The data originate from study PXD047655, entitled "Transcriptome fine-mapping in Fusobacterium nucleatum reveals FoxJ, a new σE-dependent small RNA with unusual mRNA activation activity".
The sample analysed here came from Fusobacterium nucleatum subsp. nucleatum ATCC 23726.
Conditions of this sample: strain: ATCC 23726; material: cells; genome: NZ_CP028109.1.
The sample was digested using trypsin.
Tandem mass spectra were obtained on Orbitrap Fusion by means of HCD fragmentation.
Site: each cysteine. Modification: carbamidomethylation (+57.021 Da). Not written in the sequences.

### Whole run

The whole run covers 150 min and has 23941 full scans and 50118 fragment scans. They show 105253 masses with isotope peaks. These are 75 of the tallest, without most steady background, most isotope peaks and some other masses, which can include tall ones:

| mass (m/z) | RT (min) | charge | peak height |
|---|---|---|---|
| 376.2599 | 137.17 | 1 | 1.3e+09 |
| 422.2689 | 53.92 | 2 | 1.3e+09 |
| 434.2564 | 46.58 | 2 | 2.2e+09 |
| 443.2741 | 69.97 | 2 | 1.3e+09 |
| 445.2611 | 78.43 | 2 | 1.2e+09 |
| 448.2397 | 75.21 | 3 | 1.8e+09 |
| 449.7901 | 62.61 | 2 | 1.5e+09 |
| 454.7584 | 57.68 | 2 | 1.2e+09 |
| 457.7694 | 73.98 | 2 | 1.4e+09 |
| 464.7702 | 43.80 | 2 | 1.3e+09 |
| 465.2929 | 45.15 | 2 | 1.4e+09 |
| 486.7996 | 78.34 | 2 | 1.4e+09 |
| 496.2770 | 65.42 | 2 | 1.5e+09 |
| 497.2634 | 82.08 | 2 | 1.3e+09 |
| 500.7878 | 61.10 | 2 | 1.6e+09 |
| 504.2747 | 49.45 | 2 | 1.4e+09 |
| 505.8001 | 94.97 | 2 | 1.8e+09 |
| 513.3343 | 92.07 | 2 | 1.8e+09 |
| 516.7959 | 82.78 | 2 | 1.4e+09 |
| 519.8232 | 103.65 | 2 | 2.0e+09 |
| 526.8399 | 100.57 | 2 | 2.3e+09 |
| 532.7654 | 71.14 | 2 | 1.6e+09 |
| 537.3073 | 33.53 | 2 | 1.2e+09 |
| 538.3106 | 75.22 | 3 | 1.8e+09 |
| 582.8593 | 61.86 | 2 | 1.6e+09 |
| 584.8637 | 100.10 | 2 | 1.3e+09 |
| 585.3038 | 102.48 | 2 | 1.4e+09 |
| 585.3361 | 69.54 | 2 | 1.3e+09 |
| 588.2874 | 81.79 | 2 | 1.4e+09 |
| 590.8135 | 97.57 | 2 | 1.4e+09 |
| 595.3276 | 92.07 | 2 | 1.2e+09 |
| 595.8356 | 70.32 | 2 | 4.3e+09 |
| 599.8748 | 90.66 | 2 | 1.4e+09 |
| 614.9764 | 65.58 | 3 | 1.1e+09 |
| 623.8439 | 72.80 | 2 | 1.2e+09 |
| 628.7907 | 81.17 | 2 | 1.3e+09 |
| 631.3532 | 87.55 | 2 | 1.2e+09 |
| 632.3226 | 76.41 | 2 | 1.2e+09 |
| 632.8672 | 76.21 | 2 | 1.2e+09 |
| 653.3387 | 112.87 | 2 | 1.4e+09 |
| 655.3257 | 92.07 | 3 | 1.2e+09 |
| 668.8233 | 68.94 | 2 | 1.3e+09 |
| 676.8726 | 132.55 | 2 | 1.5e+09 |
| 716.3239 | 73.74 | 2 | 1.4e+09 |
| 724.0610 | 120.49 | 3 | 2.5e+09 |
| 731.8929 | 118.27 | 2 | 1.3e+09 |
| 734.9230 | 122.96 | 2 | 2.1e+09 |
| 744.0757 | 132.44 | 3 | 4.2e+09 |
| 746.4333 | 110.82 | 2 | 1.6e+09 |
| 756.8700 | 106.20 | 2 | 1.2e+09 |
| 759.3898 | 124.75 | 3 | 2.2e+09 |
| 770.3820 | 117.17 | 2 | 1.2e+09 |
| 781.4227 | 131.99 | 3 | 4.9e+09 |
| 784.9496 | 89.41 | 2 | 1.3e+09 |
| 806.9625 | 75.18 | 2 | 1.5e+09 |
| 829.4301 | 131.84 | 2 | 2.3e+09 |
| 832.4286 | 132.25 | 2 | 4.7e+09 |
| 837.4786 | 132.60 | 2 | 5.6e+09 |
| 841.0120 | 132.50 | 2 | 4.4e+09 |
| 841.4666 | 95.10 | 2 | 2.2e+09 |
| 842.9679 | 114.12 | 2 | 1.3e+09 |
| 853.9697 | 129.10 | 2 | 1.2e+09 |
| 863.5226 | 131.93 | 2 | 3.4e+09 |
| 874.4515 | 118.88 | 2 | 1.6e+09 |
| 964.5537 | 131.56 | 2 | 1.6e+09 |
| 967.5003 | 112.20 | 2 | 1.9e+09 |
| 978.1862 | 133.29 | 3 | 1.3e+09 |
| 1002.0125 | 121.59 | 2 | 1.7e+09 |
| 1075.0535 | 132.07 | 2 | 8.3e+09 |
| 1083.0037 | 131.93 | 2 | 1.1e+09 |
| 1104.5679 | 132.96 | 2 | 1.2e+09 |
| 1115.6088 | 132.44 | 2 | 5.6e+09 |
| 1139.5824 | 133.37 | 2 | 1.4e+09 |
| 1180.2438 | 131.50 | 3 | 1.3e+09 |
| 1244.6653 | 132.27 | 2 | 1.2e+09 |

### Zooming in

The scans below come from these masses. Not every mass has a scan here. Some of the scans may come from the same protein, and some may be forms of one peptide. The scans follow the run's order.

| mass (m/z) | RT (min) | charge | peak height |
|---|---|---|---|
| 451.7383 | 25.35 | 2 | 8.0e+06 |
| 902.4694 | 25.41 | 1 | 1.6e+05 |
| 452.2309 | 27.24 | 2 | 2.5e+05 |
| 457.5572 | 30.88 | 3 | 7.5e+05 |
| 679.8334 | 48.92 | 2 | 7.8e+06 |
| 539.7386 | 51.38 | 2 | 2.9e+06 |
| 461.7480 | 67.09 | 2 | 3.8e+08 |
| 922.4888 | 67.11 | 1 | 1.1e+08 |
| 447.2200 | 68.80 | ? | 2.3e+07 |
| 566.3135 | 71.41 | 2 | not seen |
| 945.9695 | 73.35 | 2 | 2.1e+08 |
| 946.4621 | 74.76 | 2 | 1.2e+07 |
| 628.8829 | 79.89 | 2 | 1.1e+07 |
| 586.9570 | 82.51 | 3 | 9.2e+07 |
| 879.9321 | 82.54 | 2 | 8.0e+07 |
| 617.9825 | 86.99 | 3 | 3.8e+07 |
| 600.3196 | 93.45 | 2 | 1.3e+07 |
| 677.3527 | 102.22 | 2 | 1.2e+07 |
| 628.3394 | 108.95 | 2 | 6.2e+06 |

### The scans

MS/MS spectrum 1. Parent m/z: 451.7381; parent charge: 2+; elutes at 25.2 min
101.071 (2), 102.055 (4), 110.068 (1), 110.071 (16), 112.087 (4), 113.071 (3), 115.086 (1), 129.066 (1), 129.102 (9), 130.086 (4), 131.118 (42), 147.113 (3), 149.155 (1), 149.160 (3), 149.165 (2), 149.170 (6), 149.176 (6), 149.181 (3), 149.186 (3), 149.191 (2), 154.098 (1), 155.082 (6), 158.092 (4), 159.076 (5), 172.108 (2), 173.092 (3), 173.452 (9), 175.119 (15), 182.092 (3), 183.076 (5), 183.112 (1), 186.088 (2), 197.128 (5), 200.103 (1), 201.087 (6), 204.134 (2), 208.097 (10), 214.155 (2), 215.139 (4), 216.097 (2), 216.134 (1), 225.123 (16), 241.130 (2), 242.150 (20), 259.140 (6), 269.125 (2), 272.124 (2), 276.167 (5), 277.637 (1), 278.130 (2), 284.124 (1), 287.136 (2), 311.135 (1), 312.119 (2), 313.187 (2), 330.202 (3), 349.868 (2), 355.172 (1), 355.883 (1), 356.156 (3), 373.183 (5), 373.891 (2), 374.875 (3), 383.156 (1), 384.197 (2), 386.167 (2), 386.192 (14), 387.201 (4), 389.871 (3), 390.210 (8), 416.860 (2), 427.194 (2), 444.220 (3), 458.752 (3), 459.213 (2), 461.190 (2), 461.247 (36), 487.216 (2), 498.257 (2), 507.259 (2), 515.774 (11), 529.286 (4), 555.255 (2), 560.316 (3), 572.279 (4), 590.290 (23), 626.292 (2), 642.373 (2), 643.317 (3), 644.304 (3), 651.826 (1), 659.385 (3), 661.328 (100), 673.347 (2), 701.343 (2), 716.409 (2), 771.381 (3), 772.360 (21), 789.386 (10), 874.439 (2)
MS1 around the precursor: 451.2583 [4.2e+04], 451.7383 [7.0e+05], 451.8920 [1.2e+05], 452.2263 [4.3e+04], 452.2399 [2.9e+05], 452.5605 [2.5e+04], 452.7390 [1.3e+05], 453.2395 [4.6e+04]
Peptide matches:
  LQAEANTR	99%
Peak annotations: 175.119: y1, 276.167: y2, 390.210: y3, 461.247: y4, 590.290: y5, 661.328: y6, 789.386: y7, 242.150: b2, 313.187: b3, 158.092: y1-NH3, 259.140: y2-NH3, 373.183: y3-NH3, 444.220: y4-NH3, 572.279: y5-H2O, 287.136: y5-NH3++, 643.317: y6-H2O, 644.304: y6-NH3, 771.381: y7-H2O, 772.360: y7-NH3, 386.192: y7-H2O++, 225.123: b2-NH3, 214.155: a2, 172.108: internal QA-CO, 173.092: internal AE-CO, 183.076: internal AE-H2O, 186.088: internal AN, 200.103: internal QA, 201.087: internal AE, 216.097: internal NT, 272.124: internal AEA, 386.167: internal AEAN, 101.071: imm Q, 102.055: imm E, 112.087: imm R-NH3

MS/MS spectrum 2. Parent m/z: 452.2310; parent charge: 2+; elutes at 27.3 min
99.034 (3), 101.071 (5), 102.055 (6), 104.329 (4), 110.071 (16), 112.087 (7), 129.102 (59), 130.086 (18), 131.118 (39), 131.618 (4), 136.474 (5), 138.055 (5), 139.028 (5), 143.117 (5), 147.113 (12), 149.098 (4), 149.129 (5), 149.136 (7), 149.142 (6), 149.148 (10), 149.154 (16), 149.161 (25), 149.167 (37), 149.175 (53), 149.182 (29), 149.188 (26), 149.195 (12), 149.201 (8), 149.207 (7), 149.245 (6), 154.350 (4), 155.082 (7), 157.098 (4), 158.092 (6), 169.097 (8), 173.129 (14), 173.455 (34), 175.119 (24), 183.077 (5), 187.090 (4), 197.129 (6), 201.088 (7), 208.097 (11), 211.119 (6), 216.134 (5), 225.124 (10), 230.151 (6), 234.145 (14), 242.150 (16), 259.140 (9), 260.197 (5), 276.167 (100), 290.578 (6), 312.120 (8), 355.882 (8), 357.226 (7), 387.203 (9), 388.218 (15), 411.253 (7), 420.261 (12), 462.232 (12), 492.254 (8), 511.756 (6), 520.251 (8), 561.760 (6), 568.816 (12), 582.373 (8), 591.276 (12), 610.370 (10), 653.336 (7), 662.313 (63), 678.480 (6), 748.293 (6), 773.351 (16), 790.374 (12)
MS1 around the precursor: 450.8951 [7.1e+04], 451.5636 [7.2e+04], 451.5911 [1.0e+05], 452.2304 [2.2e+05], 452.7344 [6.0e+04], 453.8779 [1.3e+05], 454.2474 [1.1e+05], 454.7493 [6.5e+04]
Compared with scan 1, this peptide measures about 0.99 Da heavier. Shared peaks include scan 1's b2, y1 and y2. Moved by the same mass: scan 1's y4 to 462.232, y5 to 591.276, y6 to 662.313, y7 to 790.374.
Peptide matches:
  LQAEAN(deam)TR	99%
Peak annotations: 175.119: y1, 276.167: y2, 462.232: y4, 591.276: y5, 662.313: y6, 790.374: y7, 242.150: b2, 158.092: y1-NH3, 259.140: y2-NH3, 773.351: y7-NH3, 225.124: b2-NH3, 101.071: imm Q, 102.055: imm E, 112.087: imm R-NH3

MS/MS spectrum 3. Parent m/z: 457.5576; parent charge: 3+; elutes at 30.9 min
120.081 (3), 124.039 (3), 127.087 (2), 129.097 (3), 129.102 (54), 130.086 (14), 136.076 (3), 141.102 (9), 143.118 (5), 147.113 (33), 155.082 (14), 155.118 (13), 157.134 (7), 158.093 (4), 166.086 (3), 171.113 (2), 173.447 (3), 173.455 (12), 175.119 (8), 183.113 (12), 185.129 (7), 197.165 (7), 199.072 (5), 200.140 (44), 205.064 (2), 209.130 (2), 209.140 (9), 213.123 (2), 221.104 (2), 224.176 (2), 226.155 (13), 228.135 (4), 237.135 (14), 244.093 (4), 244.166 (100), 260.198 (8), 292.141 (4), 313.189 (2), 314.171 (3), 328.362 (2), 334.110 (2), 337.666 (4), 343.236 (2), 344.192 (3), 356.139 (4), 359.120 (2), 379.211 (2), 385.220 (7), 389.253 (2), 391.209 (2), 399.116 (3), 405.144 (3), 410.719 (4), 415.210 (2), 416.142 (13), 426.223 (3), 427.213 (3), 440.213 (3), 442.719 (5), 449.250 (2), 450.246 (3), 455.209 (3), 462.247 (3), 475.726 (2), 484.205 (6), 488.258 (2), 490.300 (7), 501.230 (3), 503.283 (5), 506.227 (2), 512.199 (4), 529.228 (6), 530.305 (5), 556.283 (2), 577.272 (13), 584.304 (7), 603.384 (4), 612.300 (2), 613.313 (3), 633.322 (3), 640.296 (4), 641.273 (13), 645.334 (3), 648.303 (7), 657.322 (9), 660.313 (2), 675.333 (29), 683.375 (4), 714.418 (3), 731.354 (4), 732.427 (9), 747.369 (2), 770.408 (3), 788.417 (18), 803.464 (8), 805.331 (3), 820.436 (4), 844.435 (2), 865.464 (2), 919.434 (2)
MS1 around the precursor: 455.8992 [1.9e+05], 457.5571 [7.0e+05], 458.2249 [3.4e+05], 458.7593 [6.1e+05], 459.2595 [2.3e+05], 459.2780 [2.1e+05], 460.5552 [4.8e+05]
Peptide matches: unidentified

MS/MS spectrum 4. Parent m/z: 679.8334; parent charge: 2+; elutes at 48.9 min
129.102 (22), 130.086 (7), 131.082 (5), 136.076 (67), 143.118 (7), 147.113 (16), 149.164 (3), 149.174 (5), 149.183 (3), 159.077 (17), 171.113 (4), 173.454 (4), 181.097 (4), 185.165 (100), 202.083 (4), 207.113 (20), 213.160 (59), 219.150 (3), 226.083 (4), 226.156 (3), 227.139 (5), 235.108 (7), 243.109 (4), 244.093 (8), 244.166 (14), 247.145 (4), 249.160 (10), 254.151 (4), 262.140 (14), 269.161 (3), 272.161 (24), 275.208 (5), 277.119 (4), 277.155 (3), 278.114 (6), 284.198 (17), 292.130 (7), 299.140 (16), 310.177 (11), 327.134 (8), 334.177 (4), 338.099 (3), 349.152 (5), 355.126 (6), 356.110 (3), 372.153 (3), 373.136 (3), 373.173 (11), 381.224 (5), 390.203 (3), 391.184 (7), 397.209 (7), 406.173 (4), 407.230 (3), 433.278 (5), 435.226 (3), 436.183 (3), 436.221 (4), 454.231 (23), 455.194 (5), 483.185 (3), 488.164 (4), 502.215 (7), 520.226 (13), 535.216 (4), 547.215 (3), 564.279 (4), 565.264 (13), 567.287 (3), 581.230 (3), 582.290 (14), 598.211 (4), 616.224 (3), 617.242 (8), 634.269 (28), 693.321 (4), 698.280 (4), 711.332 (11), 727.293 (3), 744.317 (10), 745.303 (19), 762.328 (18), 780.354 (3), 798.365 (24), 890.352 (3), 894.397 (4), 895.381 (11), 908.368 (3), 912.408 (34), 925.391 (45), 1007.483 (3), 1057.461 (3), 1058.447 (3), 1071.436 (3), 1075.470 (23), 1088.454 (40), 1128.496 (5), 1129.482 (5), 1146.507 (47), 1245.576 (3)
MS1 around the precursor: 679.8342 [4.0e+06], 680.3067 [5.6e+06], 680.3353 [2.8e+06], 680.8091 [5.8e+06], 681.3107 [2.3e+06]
Peptide matches:
  LVAYNSEQGSYK	99%
Peak annotations: 147.113: y1, 310.177: y2, 397.209: y3, 454.231: y4, 582.290: y5, 711.332: y6, 798.365: y7, 912.408: y8, 1075.470: y9, 1146.507: y10, 1245.576: y11, 213.160: b2, 284.198: b3, 129.102: y1-H2O, 130.086: y1-NH3, 436.221: y4-H2O, 564.279: y5-H2O, 565.264: y5-NH3, 693.321: y6-H2O, 780.354: y7-H2O, 894.397: y8-H2O, 895.381: y8-NH3, 1057.461: y9-H2O, 1058.447: y9-NH3, 1128.496: y10-H2O, 1129.482: y10-NH3, 185.165: a2, 143.118: internal VA-CO, 171.113: internal VA, 202.083: internal NS, 207.113: internal AY-CO, 235.108: internal AY, 278.114: internal YN, 334.177: internal VAY, 349.152: internal AYN, 436.183: internal AYNS, 136.076: imm Y
Probably co-isolated: TGIYYQNEEDK [z=2] - 159.077: b2, 262.140: y2, 272.161: b3, 391.184: y3, 435.226: b4, 520.226: y4, 634.269: y5, 762.328: y6, 925.391: y7, 1088.454: y8

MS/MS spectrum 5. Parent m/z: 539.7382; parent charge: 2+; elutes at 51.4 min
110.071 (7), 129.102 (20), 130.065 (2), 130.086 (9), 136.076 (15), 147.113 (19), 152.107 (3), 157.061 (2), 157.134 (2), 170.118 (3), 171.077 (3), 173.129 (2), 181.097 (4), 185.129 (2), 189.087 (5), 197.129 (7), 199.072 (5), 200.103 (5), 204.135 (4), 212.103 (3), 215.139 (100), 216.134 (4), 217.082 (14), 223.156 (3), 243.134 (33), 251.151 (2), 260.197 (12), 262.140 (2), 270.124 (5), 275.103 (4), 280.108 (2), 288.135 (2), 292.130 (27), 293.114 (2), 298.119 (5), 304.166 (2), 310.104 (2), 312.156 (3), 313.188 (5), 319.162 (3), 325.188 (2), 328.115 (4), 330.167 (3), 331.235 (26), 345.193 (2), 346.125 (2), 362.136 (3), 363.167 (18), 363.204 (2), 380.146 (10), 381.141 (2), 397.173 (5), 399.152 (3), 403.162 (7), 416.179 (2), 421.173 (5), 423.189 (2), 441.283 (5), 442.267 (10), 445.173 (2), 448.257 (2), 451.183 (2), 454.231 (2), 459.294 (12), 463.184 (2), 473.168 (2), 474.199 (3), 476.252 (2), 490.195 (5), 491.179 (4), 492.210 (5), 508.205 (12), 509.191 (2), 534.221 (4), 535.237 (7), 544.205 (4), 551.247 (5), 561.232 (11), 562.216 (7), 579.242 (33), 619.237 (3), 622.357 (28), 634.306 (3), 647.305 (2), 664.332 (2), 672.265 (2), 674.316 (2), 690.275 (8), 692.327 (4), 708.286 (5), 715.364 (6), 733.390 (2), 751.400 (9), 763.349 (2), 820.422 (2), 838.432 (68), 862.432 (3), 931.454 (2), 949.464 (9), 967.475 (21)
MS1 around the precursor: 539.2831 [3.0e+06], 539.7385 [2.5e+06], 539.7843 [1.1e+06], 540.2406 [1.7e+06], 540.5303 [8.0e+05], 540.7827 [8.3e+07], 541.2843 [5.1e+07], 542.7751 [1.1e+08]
Peptide matches:
  EWEVSEDGK	90%
Peak annotations: 147.113: y1, 204.135: y2, 319.162: y3, 535.237: y5, 634.306: y6, 763.349: y7, 445.173: b3, 129.102: y1-H2O, 130.086: y1-NH3, 298.119: b2-H2O, 288.135: a2

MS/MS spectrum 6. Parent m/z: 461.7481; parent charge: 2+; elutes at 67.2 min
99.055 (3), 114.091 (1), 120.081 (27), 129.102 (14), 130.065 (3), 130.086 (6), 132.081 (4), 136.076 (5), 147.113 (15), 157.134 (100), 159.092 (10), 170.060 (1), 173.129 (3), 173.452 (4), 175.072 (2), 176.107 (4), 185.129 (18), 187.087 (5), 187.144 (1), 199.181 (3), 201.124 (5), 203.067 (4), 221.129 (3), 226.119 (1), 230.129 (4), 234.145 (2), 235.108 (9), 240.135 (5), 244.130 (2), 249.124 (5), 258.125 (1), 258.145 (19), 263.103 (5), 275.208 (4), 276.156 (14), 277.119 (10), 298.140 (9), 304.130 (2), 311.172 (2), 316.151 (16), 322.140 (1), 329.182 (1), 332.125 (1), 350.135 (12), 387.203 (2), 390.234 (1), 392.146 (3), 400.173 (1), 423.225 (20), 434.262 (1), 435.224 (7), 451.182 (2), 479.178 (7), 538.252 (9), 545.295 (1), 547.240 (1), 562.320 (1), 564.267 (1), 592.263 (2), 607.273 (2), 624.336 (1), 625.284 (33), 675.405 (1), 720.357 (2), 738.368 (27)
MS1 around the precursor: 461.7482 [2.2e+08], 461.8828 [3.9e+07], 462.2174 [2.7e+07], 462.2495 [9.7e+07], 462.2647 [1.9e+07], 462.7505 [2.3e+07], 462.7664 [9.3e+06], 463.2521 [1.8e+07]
Peptide matches:
  AIISDFEK	99%
Peak annotations: 147.113: y1, 276.156: y2, 423.225: y3, 538.252: y4, 625.284: y5, 738.368: y6, 185.129: b2, 129.102: y1-H2O, 130.086: y1-NH3, 258.145: y2-H2O, 607.273: y5-H2O, 720.357: y6-H2O, 157.134: a2, 173.129: internal IS-CO, 175.072: internal SD-CO, 201.124: internal IS, 203.067: internal SD, 235.108: internal DF-CO, 249.124: internal FE-CO, 263.103: internal DF, 277.119: internal FE, 298.140: internal ISD-H2O, 316.151: internal ISD, 332.125: internal SDF-H2O, 350.135: internal SDF, 392.146: internal DFE, 479.178: internal SDFE, 120.081: imm F

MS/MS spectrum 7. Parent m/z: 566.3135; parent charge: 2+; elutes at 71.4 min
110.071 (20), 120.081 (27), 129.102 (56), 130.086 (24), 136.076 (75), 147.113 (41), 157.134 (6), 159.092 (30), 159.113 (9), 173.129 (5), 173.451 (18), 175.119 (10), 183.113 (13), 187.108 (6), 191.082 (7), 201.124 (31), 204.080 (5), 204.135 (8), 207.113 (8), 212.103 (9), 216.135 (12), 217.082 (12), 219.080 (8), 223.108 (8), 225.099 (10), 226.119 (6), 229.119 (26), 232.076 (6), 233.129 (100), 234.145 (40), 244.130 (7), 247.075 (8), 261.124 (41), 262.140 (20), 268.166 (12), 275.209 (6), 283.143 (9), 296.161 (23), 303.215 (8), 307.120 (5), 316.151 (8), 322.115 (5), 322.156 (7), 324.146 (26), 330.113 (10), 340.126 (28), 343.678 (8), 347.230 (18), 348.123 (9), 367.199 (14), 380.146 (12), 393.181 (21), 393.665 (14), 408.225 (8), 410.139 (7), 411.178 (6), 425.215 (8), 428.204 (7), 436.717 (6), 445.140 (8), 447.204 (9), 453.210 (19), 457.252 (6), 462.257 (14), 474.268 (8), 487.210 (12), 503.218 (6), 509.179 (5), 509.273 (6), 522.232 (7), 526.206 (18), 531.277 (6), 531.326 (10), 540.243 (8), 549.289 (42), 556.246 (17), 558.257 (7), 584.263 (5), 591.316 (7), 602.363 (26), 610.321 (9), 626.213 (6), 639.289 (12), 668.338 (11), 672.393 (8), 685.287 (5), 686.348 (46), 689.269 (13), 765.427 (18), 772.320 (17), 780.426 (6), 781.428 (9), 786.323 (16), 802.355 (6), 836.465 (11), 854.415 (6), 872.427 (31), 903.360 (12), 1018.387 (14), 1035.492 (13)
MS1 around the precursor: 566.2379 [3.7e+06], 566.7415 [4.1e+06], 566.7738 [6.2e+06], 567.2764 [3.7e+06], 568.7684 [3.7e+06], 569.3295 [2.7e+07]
Peptide matches:
  (pyro)-QAIAYAIDRK	99%
Peak annotations: 147.113: y1, 303.215: y2, 531.326: y4, 602.363: y5, 765.427: y6, 836.465: y7, 296.161: b3, 367.199: b4, 129.102: y1-H2O, 130.086: y1-NH3, 268.166: a3, 136.076: imm Y
Probably co-isolated: IDMSEYMDK [z=2] - 229.119: b2, 262.140: y2, 393.181: y3, 556.246: y4, 685.287: y5, 772.320: y6, 903.360: y7, 1018.387: y8

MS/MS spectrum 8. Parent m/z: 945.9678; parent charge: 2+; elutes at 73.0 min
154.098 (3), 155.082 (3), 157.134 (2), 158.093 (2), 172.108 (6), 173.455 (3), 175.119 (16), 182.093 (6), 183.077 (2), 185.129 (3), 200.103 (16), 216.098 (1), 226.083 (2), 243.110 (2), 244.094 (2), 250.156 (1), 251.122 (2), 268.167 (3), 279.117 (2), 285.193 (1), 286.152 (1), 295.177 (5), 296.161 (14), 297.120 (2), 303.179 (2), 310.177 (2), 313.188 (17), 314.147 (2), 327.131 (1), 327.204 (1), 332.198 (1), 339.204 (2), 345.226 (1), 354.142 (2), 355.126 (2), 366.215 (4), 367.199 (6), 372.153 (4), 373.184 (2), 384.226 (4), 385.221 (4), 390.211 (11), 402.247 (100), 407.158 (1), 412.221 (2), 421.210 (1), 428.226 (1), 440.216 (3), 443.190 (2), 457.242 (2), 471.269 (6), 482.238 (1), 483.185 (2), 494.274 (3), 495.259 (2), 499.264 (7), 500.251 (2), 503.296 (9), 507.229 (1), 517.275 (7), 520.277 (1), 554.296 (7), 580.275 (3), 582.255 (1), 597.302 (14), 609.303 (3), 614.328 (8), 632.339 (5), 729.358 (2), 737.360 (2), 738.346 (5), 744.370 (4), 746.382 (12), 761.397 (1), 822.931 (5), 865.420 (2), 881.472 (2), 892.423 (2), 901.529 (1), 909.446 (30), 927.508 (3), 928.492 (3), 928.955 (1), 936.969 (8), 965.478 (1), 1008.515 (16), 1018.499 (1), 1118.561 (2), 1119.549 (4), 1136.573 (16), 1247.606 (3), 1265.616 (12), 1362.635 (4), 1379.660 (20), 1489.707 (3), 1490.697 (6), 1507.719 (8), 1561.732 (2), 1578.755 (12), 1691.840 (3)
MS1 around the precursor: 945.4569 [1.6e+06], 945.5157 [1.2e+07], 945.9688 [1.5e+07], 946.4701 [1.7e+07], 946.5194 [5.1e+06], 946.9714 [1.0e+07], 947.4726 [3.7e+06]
Peptide matches:
  QALAQNEQVYNELSQR	99%
Peak annotations: 175.119: y1, 303.179: y2, 390.211: y3, 503.296: y4, 632.339: y5, 746.382: y6, 909.446: y7, 1008.515: y8, 1136.573: y9, 1265.616: y10, 1379.660: y11, 1507.719: y12, 1578.755: y13, 1691.840: y14, 200.103: b2, 313.188: b3, 384.226: b4, 158.093: y1-NH3, 286.152: y2-NH3, 373.184: y3-NH3, 614.328: y5-H2O, 729.358: y6-NH3, 892.423: y7-NH3, 1118.561: y9-H2O, 1119.549: y9-NH3, 1247.606: y10-H2O, 1362.635: y11-NH3, 1489.707: y12-H2O, 1490.697: y12-NH3, 1561.732: y13-NH3, 182.093: b2-H2O, 183.077: b2-NH3, 295.177: b3-H2O, 296.161: b3-NH3, 366.215: b4-H2O, 367.199: b4-NH3, 494.274: b5-H2O, 495.259: b5-NH3, 609.303: b6-NH3, 737.360: b7-H2O, 738.346: b7-NH3, 865.420: b8-H2O, 965.478: b9-NH3, 172.108: a2, 285.193: a3, 936.969: parent-H2O++, 157.134: internal AL-CO, 185.129: internal AL, 216.098: internal SQ, 226.083: internal NE-H2O, 243.110: internal QN, 244.094: internal NE, 314.147: internal AQN, 354.142: internal QNE-H2O, 372.153: internal QNE, 407.158: internal YNE, 443.190: internal AQNE

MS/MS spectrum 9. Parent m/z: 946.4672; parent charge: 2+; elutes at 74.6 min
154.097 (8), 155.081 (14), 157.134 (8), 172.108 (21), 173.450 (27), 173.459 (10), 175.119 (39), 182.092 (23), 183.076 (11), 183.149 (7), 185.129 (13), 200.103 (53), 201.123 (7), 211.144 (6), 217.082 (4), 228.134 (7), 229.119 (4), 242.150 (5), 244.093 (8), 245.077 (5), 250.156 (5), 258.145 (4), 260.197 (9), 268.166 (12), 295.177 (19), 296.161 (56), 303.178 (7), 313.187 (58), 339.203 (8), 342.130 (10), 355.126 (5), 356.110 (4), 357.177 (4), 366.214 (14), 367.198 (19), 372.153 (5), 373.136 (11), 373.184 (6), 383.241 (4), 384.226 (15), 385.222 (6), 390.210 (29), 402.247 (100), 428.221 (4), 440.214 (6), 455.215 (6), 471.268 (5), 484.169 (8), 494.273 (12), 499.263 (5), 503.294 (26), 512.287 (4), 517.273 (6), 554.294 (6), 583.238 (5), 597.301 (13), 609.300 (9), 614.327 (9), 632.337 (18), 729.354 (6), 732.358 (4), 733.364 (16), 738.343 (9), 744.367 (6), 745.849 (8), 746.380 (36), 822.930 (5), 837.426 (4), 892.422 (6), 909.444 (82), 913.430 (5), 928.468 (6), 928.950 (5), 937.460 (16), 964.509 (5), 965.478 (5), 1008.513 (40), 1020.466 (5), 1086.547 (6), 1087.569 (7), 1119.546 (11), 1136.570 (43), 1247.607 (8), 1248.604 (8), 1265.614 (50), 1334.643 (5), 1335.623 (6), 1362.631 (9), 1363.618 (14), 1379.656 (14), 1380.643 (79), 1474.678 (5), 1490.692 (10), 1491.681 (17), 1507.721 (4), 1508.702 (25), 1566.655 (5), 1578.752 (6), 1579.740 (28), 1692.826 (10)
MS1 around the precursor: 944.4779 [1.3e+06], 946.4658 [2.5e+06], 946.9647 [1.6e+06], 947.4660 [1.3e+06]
Relative to scan 8, this peptide measures about 1.00 Da heavier. Recurring here: scan 8's y3, y4, y5, y6, y7, y8, y9 and y10. Shifted by that mass: that scan's y11 to 1380.643, y12 to 1508.702, y13 to 1579.740, y14 to 1692.826.
Peptide matches:
  QALAQN(deam)EQVYNELSQR	99%
Peak annotations: 175.119: y1, 303.178: y2, 390.210: y3, 503.294: y4, 632.337: y5, 746.380: y6, 909.444: y7, 1008.513: y8, 1136.570: y9, 1265.614: y10, 1380.643: y11, 1508.702: y12, 1579.740: y13, 1692.826: y14, 200.103: b2, 313.187: b3, 384.226: b4, 512.287: b5, 373.184: y3-NH3, 614.327: y5-H2O, 729.354: y6-NH3, 892.422: y7-NH3, 1119.546: y9-NH3, 1247.607: y10-H2O, 1362.631: y11-H2O, 1363.618: y11-NH3, 1490.692: y12-H2O, 1491.681: y12-NH3, 745.849: y12-H2O++, 182.092: b2-H2O, 183.076: b2-NH3, 295.177: b3-H2O, 296.161: b3-NH3, 366.214: b4-H2O, 367.198: b4-NH3, 494.273: b5-H2O, 609.300: b6-H2O, 738.343: b7-H2O, 965.478: b9-H2O, 172.108: a2, 937.460: parent-H2O++, 157.134: internal AL-CO, 185.129: internal AL, 201.123: internal LS, 217.082: internal N(deam)E-CO, 228.134: internal QV, 244.093: internal QN(deam), 245.077: internal N(deam)E, 355.126: internal QN(deam)E-H2O, 357.177: internal EQV, 373.136: internal QN(deam)E, 1248.604: y10-H2O isotope

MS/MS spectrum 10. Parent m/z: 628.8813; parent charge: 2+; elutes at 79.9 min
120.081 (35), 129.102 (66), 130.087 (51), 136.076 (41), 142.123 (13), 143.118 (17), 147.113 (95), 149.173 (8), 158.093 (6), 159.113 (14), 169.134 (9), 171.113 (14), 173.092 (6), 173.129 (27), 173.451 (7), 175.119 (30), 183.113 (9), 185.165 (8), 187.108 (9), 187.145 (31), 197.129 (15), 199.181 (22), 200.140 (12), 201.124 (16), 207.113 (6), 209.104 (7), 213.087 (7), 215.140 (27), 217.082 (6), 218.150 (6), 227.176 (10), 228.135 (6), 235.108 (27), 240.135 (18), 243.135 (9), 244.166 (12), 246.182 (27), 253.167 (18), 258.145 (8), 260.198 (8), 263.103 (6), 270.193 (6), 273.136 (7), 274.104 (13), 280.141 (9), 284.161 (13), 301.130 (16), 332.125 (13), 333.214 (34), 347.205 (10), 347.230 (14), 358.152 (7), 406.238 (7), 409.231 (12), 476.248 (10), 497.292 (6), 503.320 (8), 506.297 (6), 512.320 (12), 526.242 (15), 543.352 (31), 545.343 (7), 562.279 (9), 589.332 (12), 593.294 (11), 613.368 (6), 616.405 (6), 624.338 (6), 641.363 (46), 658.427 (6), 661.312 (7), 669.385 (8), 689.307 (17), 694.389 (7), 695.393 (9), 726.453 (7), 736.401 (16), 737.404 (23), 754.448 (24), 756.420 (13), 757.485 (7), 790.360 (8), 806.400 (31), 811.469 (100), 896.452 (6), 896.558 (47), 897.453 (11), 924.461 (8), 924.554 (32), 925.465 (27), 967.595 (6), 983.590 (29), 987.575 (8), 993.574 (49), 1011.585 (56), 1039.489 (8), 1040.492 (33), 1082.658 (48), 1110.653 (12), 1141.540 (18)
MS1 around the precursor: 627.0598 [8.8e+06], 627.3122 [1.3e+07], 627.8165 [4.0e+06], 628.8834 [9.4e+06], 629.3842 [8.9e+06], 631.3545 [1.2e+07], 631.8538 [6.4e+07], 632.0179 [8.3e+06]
Peptide matches:
  IRLEEIGISVK	99%
Peak annotations: 147.113: y1, 246.182: y2, 333.214: y3, 503.320: y5, 616.405: y6, 987.575: y9, 270.193: b2, 512.320: b4, 641.363: b5, 754.448: b6, 811.469: b7, 406.238: b7++, 924.554: b8, 1011.585: b9, 506.297: b9++, 1110.653: b10, 129.102: y1-H2O, 130.087: y1-NH3, 253.167: b2-NH3, 624.338: b5-NH3, 993.574: b9-H2O, 497.292: b9-H2O++, 613.368: a5, 726.453: a6, 896.558: a8, 983.590: a9, 1082.658: a10, 240.135: internal GIS-H2O, 258.145: internal GIS
Probably co-isolated: ITDGMFLETAR [z=2] - 175.119: y1, 215.140: b2, 347.205: y3, 476.248: y4, 589.332: y5, 736.401: y6, 924.461: y8, 1039.489: y9

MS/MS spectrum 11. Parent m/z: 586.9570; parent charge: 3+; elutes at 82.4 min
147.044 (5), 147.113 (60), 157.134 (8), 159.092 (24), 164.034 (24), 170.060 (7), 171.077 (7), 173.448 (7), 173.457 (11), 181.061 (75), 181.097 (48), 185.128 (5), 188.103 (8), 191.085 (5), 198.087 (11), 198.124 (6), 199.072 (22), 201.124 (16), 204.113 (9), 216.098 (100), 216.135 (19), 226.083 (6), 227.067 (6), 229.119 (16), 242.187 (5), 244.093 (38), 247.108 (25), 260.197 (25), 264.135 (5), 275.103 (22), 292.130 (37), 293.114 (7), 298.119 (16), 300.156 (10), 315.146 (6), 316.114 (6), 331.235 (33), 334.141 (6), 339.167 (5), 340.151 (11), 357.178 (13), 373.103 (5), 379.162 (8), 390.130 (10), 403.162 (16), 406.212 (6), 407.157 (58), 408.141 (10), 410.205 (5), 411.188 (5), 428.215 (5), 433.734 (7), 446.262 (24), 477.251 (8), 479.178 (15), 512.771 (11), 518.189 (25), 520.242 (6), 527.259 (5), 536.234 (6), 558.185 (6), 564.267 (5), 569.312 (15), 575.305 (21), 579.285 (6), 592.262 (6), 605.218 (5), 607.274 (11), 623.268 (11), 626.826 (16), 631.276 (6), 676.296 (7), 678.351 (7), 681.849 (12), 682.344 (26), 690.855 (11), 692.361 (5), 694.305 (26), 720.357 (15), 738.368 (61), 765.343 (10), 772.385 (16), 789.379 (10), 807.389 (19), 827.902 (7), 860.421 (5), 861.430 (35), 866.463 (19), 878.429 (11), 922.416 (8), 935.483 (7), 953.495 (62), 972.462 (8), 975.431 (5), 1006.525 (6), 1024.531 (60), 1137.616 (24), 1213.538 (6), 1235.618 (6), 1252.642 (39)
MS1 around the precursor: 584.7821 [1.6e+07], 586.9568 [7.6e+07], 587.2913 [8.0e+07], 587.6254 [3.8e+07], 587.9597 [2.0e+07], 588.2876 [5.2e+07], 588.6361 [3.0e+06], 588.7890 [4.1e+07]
Peptide matches:
  SQYQDLASKYEDALK	99%
Peak annotations: 147.113: y1, 260.197: y2, 331.235: y3, 446.262: y4, 575.305: y5, 738.368: y6, 866.463: y7, 433.734: y7++, 953.495: y8, 477.251: y8++, 1024.531: y9, 512.771: y9++, 1137.616: y10, 569.312: y10++, 1252.642: y11, 626.826: y11++, 690.855: y12++, 772.385: y13++, 216.098: b2, 379.162: b3, 242.187: y2-H2O, 720.357: y6-H2O, 935.483: y8-H2O, 1006.525: y9-H2O, 1235.618: y11-NH3, 681.849: y12-H2O++, 682.344: y12-NH3++, 827.902: y14-NH3++, 198.087: b2-H2O, 199.072: b2-NH3, 605.218: b5-NH3, 188.103: a2, 157.134: internal LA-CO, 185.128: internal LA, 198.124: internal SK-H2O, 201.124: internal DL-CO, 216.135: internal SK, 229.119: internal DL, 244.093: internal QD, 264.135: internal QY-CO, 275.103: internal YE-H2O, 292.130: internal QY, 293.114: internal YE, 300.156: internal DLA, 316.114: internal EDA, 357.178: internal QDL, 390.130: internal YED-H2O, 407.157: internal YQD, 408.141: internal YED, 428.215: internal QDLA, 479.178: internal YEDA, 520.242: internal YQDL, 536.234: internal KYED

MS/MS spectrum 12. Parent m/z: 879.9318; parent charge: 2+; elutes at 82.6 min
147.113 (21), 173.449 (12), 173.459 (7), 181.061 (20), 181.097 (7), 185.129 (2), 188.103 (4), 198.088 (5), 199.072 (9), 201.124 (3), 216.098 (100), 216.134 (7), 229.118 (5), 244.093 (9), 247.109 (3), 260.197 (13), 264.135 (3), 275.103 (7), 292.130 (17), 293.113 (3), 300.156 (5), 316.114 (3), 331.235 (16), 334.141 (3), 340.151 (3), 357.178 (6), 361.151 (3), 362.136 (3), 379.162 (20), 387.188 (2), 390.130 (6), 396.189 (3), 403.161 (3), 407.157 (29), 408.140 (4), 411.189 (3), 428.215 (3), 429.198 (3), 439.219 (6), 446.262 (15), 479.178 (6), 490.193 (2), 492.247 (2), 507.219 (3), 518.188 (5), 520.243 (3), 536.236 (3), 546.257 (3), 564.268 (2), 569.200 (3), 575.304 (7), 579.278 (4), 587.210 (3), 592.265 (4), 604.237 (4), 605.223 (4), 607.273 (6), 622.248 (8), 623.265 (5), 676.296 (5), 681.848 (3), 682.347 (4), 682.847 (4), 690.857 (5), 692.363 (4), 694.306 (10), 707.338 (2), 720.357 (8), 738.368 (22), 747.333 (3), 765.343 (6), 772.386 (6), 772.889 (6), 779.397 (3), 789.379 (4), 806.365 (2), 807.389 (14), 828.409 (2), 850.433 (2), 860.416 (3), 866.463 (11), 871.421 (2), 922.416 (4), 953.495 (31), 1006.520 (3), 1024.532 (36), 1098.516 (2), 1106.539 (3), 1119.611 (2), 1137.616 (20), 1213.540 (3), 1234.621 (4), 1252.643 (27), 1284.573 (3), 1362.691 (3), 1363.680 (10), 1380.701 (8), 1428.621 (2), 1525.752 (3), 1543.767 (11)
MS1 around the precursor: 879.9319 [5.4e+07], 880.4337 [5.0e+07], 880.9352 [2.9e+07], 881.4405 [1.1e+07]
The same neutral mass as scan 11, at another charge and at about the same time. Shared peaks include scan 11's y6, y7, y8, y9, y10, y11, y12++ and y13++.
Peptide matches:
  SQYQDLASKYEDALK	99%
Peak annotations: 147.113: y1, 260.197: y2, 331.235: y3, 446.262: y4, 575.304: y5, 738.368: y6, 866.463: y7, 953.495: y8, 1024.532: y9, 1137.616: y10, 1252.643: y11, 1380.701: y12, 690.857: y12++, 1543.767: y13, 772.386: y13++, 216.098: b2, 379.162: b3, 507.219: b4, 622.248: b5, 806.365: b7, 1428.621: b12, 720.357: y6-H2O, 1006.520: y9-H2O, 1119.611: y10-H2O, 1362.691: y12-H2O, 1363.680: y12-NH3, 681.848: y12-H2O++, 682.347: y12-NH3++, 1525.752: y13-H2O, 198.088: b2-H2O, 199.072: b2-NH3, 361.151: b3-H2O, 362.136: b3-NH3, 490.193: b4-NH3, 604.237: b5-H2O, 605.223: b5-NH3, 188.103: a2, 871.421: parent-NH3++, 185.129: internal LA, 201.124: internal DL-CO, 216.134: internal SK, 229.118: internal DL, 244.093: internal QD, 264.135: internal QY-CO, 275.103: internal YE-H2O, 292.130: internal QY, 293.113: internal YE, 300.156: internal DLA, 316.114: internal EDA, 357.178: internal QDL, 387.188: internal DLAS, 390.130: internal YED-H2O, 407.157: internal YQD, 408.140: internal YED, 428.215: internal QDLA, 429.198: internal EDAL, 479.178: internal YEDA, 520.243: internal YQDL, 536.236: internal KYED, 682.847: y12-NH3++ isotope, 772.889: y13++ isotope

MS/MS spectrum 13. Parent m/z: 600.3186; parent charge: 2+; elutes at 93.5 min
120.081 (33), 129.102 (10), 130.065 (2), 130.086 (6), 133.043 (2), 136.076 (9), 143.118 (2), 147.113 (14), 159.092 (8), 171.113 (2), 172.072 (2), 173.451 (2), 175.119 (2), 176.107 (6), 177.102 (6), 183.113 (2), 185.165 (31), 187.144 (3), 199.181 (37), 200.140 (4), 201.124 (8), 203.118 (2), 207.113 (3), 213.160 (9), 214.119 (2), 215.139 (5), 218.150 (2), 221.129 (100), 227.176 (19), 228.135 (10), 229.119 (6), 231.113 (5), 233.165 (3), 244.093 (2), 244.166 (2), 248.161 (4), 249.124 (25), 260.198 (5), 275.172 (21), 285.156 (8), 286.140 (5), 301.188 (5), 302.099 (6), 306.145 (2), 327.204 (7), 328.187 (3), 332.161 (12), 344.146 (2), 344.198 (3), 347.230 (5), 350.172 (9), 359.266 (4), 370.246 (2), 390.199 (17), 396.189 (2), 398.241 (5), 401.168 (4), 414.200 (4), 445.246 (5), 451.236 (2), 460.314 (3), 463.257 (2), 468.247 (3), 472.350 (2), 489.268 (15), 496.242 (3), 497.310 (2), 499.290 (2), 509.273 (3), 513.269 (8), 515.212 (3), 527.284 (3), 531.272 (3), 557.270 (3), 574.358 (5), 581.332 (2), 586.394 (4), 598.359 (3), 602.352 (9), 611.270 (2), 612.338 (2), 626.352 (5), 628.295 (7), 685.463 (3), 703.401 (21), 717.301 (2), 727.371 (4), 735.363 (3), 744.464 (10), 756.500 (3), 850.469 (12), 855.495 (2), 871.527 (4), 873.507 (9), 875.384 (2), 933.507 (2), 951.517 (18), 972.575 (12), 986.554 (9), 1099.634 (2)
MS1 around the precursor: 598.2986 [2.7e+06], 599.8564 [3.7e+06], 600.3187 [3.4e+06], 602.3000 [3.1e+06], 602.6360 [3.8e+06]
Peptide matches:
  TFTFTLVDGAK	99%
Peak annotations: 147.113: y1, 218.150: y2, 275.172: y3, 390.199: y4, 489.268: y5, 602.352: y6, 703.401: y7, 850.469: y8, 951.517: y9, 249.124: b2, 350.172: b3, 129.102: y1-H2O, 130.086: y1-NH3, 200.140: y2-H2O, 201.124: y2-NH3, 933.507: y9-H2O, 231.113: b2-H2O, 332.161: b3-H2O, 221.129: a2, 185.165: internal LV-CO, 187.144: internal TL-CO, 213.160: internal LV, 215.139: internal TL, 244.093: internal DGA, 328.187: internal LVD, 463.257: internal TFTL, 120.081: imm F

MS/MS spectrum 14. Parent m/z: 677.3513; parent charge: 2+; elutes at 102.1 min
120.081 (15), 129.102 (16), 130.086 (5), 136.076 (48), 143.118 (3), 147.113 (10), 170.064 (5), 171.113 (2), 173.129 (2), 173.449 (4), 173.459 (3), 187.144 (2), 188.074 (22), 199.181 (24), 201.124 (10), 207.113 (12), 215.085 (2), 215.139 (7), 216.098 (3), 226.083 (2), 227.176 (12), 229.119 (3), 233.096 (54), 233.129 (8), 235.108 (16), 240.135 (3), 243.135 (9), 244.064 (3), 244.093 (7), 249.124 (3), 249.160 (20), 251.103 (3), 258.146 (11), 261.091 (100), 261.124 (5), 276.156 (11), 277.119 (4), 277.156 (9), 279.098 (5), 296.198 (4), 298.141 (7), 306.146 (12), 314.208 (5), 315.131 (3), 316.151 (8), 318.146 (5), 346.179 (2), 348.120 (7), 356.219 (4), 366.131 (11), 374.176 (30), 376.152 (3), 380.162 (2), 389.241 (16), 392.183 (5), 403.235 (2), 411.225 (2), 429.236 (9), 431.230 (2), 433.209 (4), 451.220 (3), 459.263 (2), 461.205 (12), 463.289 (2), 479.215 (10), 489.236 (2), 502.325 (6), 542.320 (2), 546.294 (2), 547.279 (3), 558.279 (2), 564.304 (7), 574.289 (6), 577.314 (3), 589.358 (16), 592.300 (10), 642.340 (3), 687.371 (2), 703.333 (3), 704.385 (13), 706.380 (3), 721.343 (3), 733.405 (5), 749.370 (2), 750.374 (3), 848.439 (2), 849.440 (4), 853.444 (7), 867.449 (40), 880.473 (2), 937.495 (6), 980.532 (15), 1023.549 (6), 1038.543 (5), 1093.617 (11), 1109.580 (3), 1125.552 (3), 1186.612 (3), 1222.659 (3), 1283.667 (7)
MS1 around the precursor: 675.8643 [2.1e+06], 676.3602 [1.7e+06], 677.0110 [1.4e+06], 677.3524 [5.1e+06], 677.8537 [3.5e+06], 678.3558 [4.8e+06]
Peptide matches:
  MELIYDSLLEK	99%
Peak annotations: 147.113: y1, 276.156: y2, 389.241: y3, 502.325: y4, 589.358: y5, 704.385: y6, 867.449: y7, 980.532: y8, 1093.617: y9, 1222.659: y10, 261.091: b2, 374.176: b3, 129.102: y1-H2O, 130.086: y1-NH3, 258.146: y2-H2O, 849.440: y7-H2O, 233.096: a2, 346.179: a3, 173.129: internal SL-CO, 199.181: internal LI-CO, 201.124: internal SL, 215.139: internal EL-CO, 227.176: internal LI, 243.135: internal EL, 249.160: internal IY-CO, 251.103: internal YD-CO, 277.156: internal IY, 279.098: internal YD, 296.198: internal SLL-H2O, 298.141: internal DSL-H2O, 314.208: internal SLL, 316.151: internal DSL, 348.120: internal YDS-H2O, 356.219: internal ELI, 366.131: internal YDS, 392.183: internal IYD, 429.236: internal DSLL, 479.215: internal IYDS, 136.076: imm Y

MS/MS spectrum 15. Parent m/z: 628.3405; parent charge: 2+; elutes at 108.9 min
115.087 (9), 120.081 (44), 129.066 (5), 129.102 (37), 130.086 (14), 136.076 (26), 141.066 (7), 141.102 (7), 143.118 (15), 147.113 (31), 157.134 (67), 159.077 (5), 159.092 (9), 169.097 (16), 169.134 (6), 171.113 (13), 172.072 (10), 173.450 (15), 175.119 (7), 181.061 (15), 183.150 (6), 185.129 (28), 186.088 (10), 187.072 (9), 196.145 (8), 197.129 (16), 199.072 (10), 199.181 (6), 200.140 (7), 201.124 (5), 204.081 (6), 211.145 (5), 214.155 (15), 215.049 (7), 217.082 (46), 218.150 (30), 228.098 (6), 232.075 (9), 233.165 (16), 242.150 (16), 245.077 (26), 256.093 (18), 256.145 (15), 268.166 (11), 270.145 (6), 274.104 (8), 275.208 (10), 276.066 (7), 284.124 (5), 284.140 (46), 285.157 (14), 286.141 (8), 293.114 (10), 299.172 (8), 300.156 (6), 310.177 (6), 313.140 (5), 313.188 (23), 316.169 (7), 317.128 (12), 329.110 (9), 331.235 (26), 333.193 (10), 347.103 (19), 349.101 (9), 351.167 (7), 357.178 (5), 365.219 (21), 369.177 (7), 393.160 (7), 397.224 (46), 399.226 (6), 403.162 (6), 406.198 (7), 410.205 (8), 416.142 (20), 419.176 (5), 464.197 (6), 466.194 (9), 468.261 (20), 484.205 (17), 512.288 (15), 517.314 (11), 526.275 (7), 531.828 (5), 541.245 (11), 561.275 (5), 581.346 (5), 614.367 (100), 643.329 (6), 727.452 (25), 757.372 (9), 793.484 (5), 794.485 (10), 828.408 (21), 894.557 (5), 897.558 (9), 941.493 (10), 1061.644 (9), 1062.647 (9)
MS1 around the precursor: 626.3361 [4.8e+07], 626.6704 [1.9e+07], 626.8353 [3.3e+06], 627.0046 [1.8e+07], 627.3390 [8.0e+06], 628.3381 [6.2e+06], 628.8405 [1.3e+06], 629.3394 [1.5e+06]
Peptide matches:
  DENGLIPWLAK	99%
Peak annotations: 147.113: y1, 218.150: y2, 331.235: y3, 517.314: y4, 614.367: y5, 727.452: y6, 897.558: y8, 245.077: b2, 416.142: b4, 129.102: y1-H2O, 130.086: y1-NH3, 200.140: y2-H2O, 201.124: y2-NH3, 299.172: y5-NH3++, 217.082: a2, 285.157: internal NGL, 397.224: internal IPW, 468.261: internal PWLA, 159.092: imm W

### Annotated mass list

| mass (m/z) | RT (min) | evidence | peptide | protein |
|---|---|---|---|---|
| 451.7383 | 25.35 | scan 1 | LQAEANTR | fadA2 |
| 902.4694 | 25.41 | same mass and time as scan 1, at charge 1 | LQAEANTR | fadA2 |
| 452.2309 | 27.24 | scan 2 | LQAEAN(deam)TR | fadA2 |
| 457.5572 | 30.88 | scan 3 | unlabelled | - |
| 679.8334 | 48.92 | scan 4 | LVAYNSEQGSYK | ABC transporter, substrate-binding protein, family 5 (D5RC35) |
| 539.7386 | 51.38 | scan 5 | EWEVSEDGK | ABC transporter, substrate-binding protein, family 5 (D5RC35) |
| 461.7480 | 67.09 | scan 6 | AIISDFEK | fadA2 |
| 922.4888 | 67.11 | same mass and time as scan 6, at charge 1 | AIISDFEK | fadA2 |
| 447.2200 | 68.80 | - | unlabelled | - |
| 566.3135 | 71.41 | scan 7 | (pyro)-QAIAYAIDRK | ABC transporter, substrate-binding protein, family 5 (D5RC35) |
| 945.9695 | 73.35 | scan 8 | QALAQNEQVYNELSQR | fadA2 |
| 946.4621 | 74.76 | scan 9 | QALAQN(deam)EQVYNELSQR | fadA2 |
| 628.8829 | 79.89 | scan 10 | IRLEEIGISVK | ABC transporter, substrate-binding protein, family 5 (D5RC35) |
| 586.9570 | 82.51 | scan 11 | SQYQDLASKYEDALK | fadA2 |
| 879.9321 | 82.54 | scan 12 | SQYQDLASKYEDALK | fadA2 |
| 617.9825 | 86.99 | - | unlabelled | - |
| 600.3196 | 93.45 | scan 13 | TFTFTLVDGAK | ABC transporter, substrate-binding protein, family 5 (D5RC35) |
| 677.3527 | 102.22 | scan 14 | MELIYDSLLEK | ABC transporter, substrate-binding protein, family 5 (D5RC35) |
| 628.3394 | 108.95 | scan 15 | DENGLIPWLAK | ABC transporter, substrate-binding protein, family 5 (D5RC35) |

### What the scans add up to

- Scans 1, 2, 6, 8, 9, 11 and 12: 4 peptides of Adhesion protein FadA (fadA2, D5RDZ5). These scans cover residues 59-74, 78-85, 89-103 and 114-121 of its 129 residues.
- Scans 4, 5, 7, 10, 13, 14 and 15: 7 peptides of ABC transporter, substrate-binding protein, family 5 (HMPREF0397_0770, D5RC35). These scans cover residues 64-105, 201-212, 295-304 and 374-384 of its 515 residues.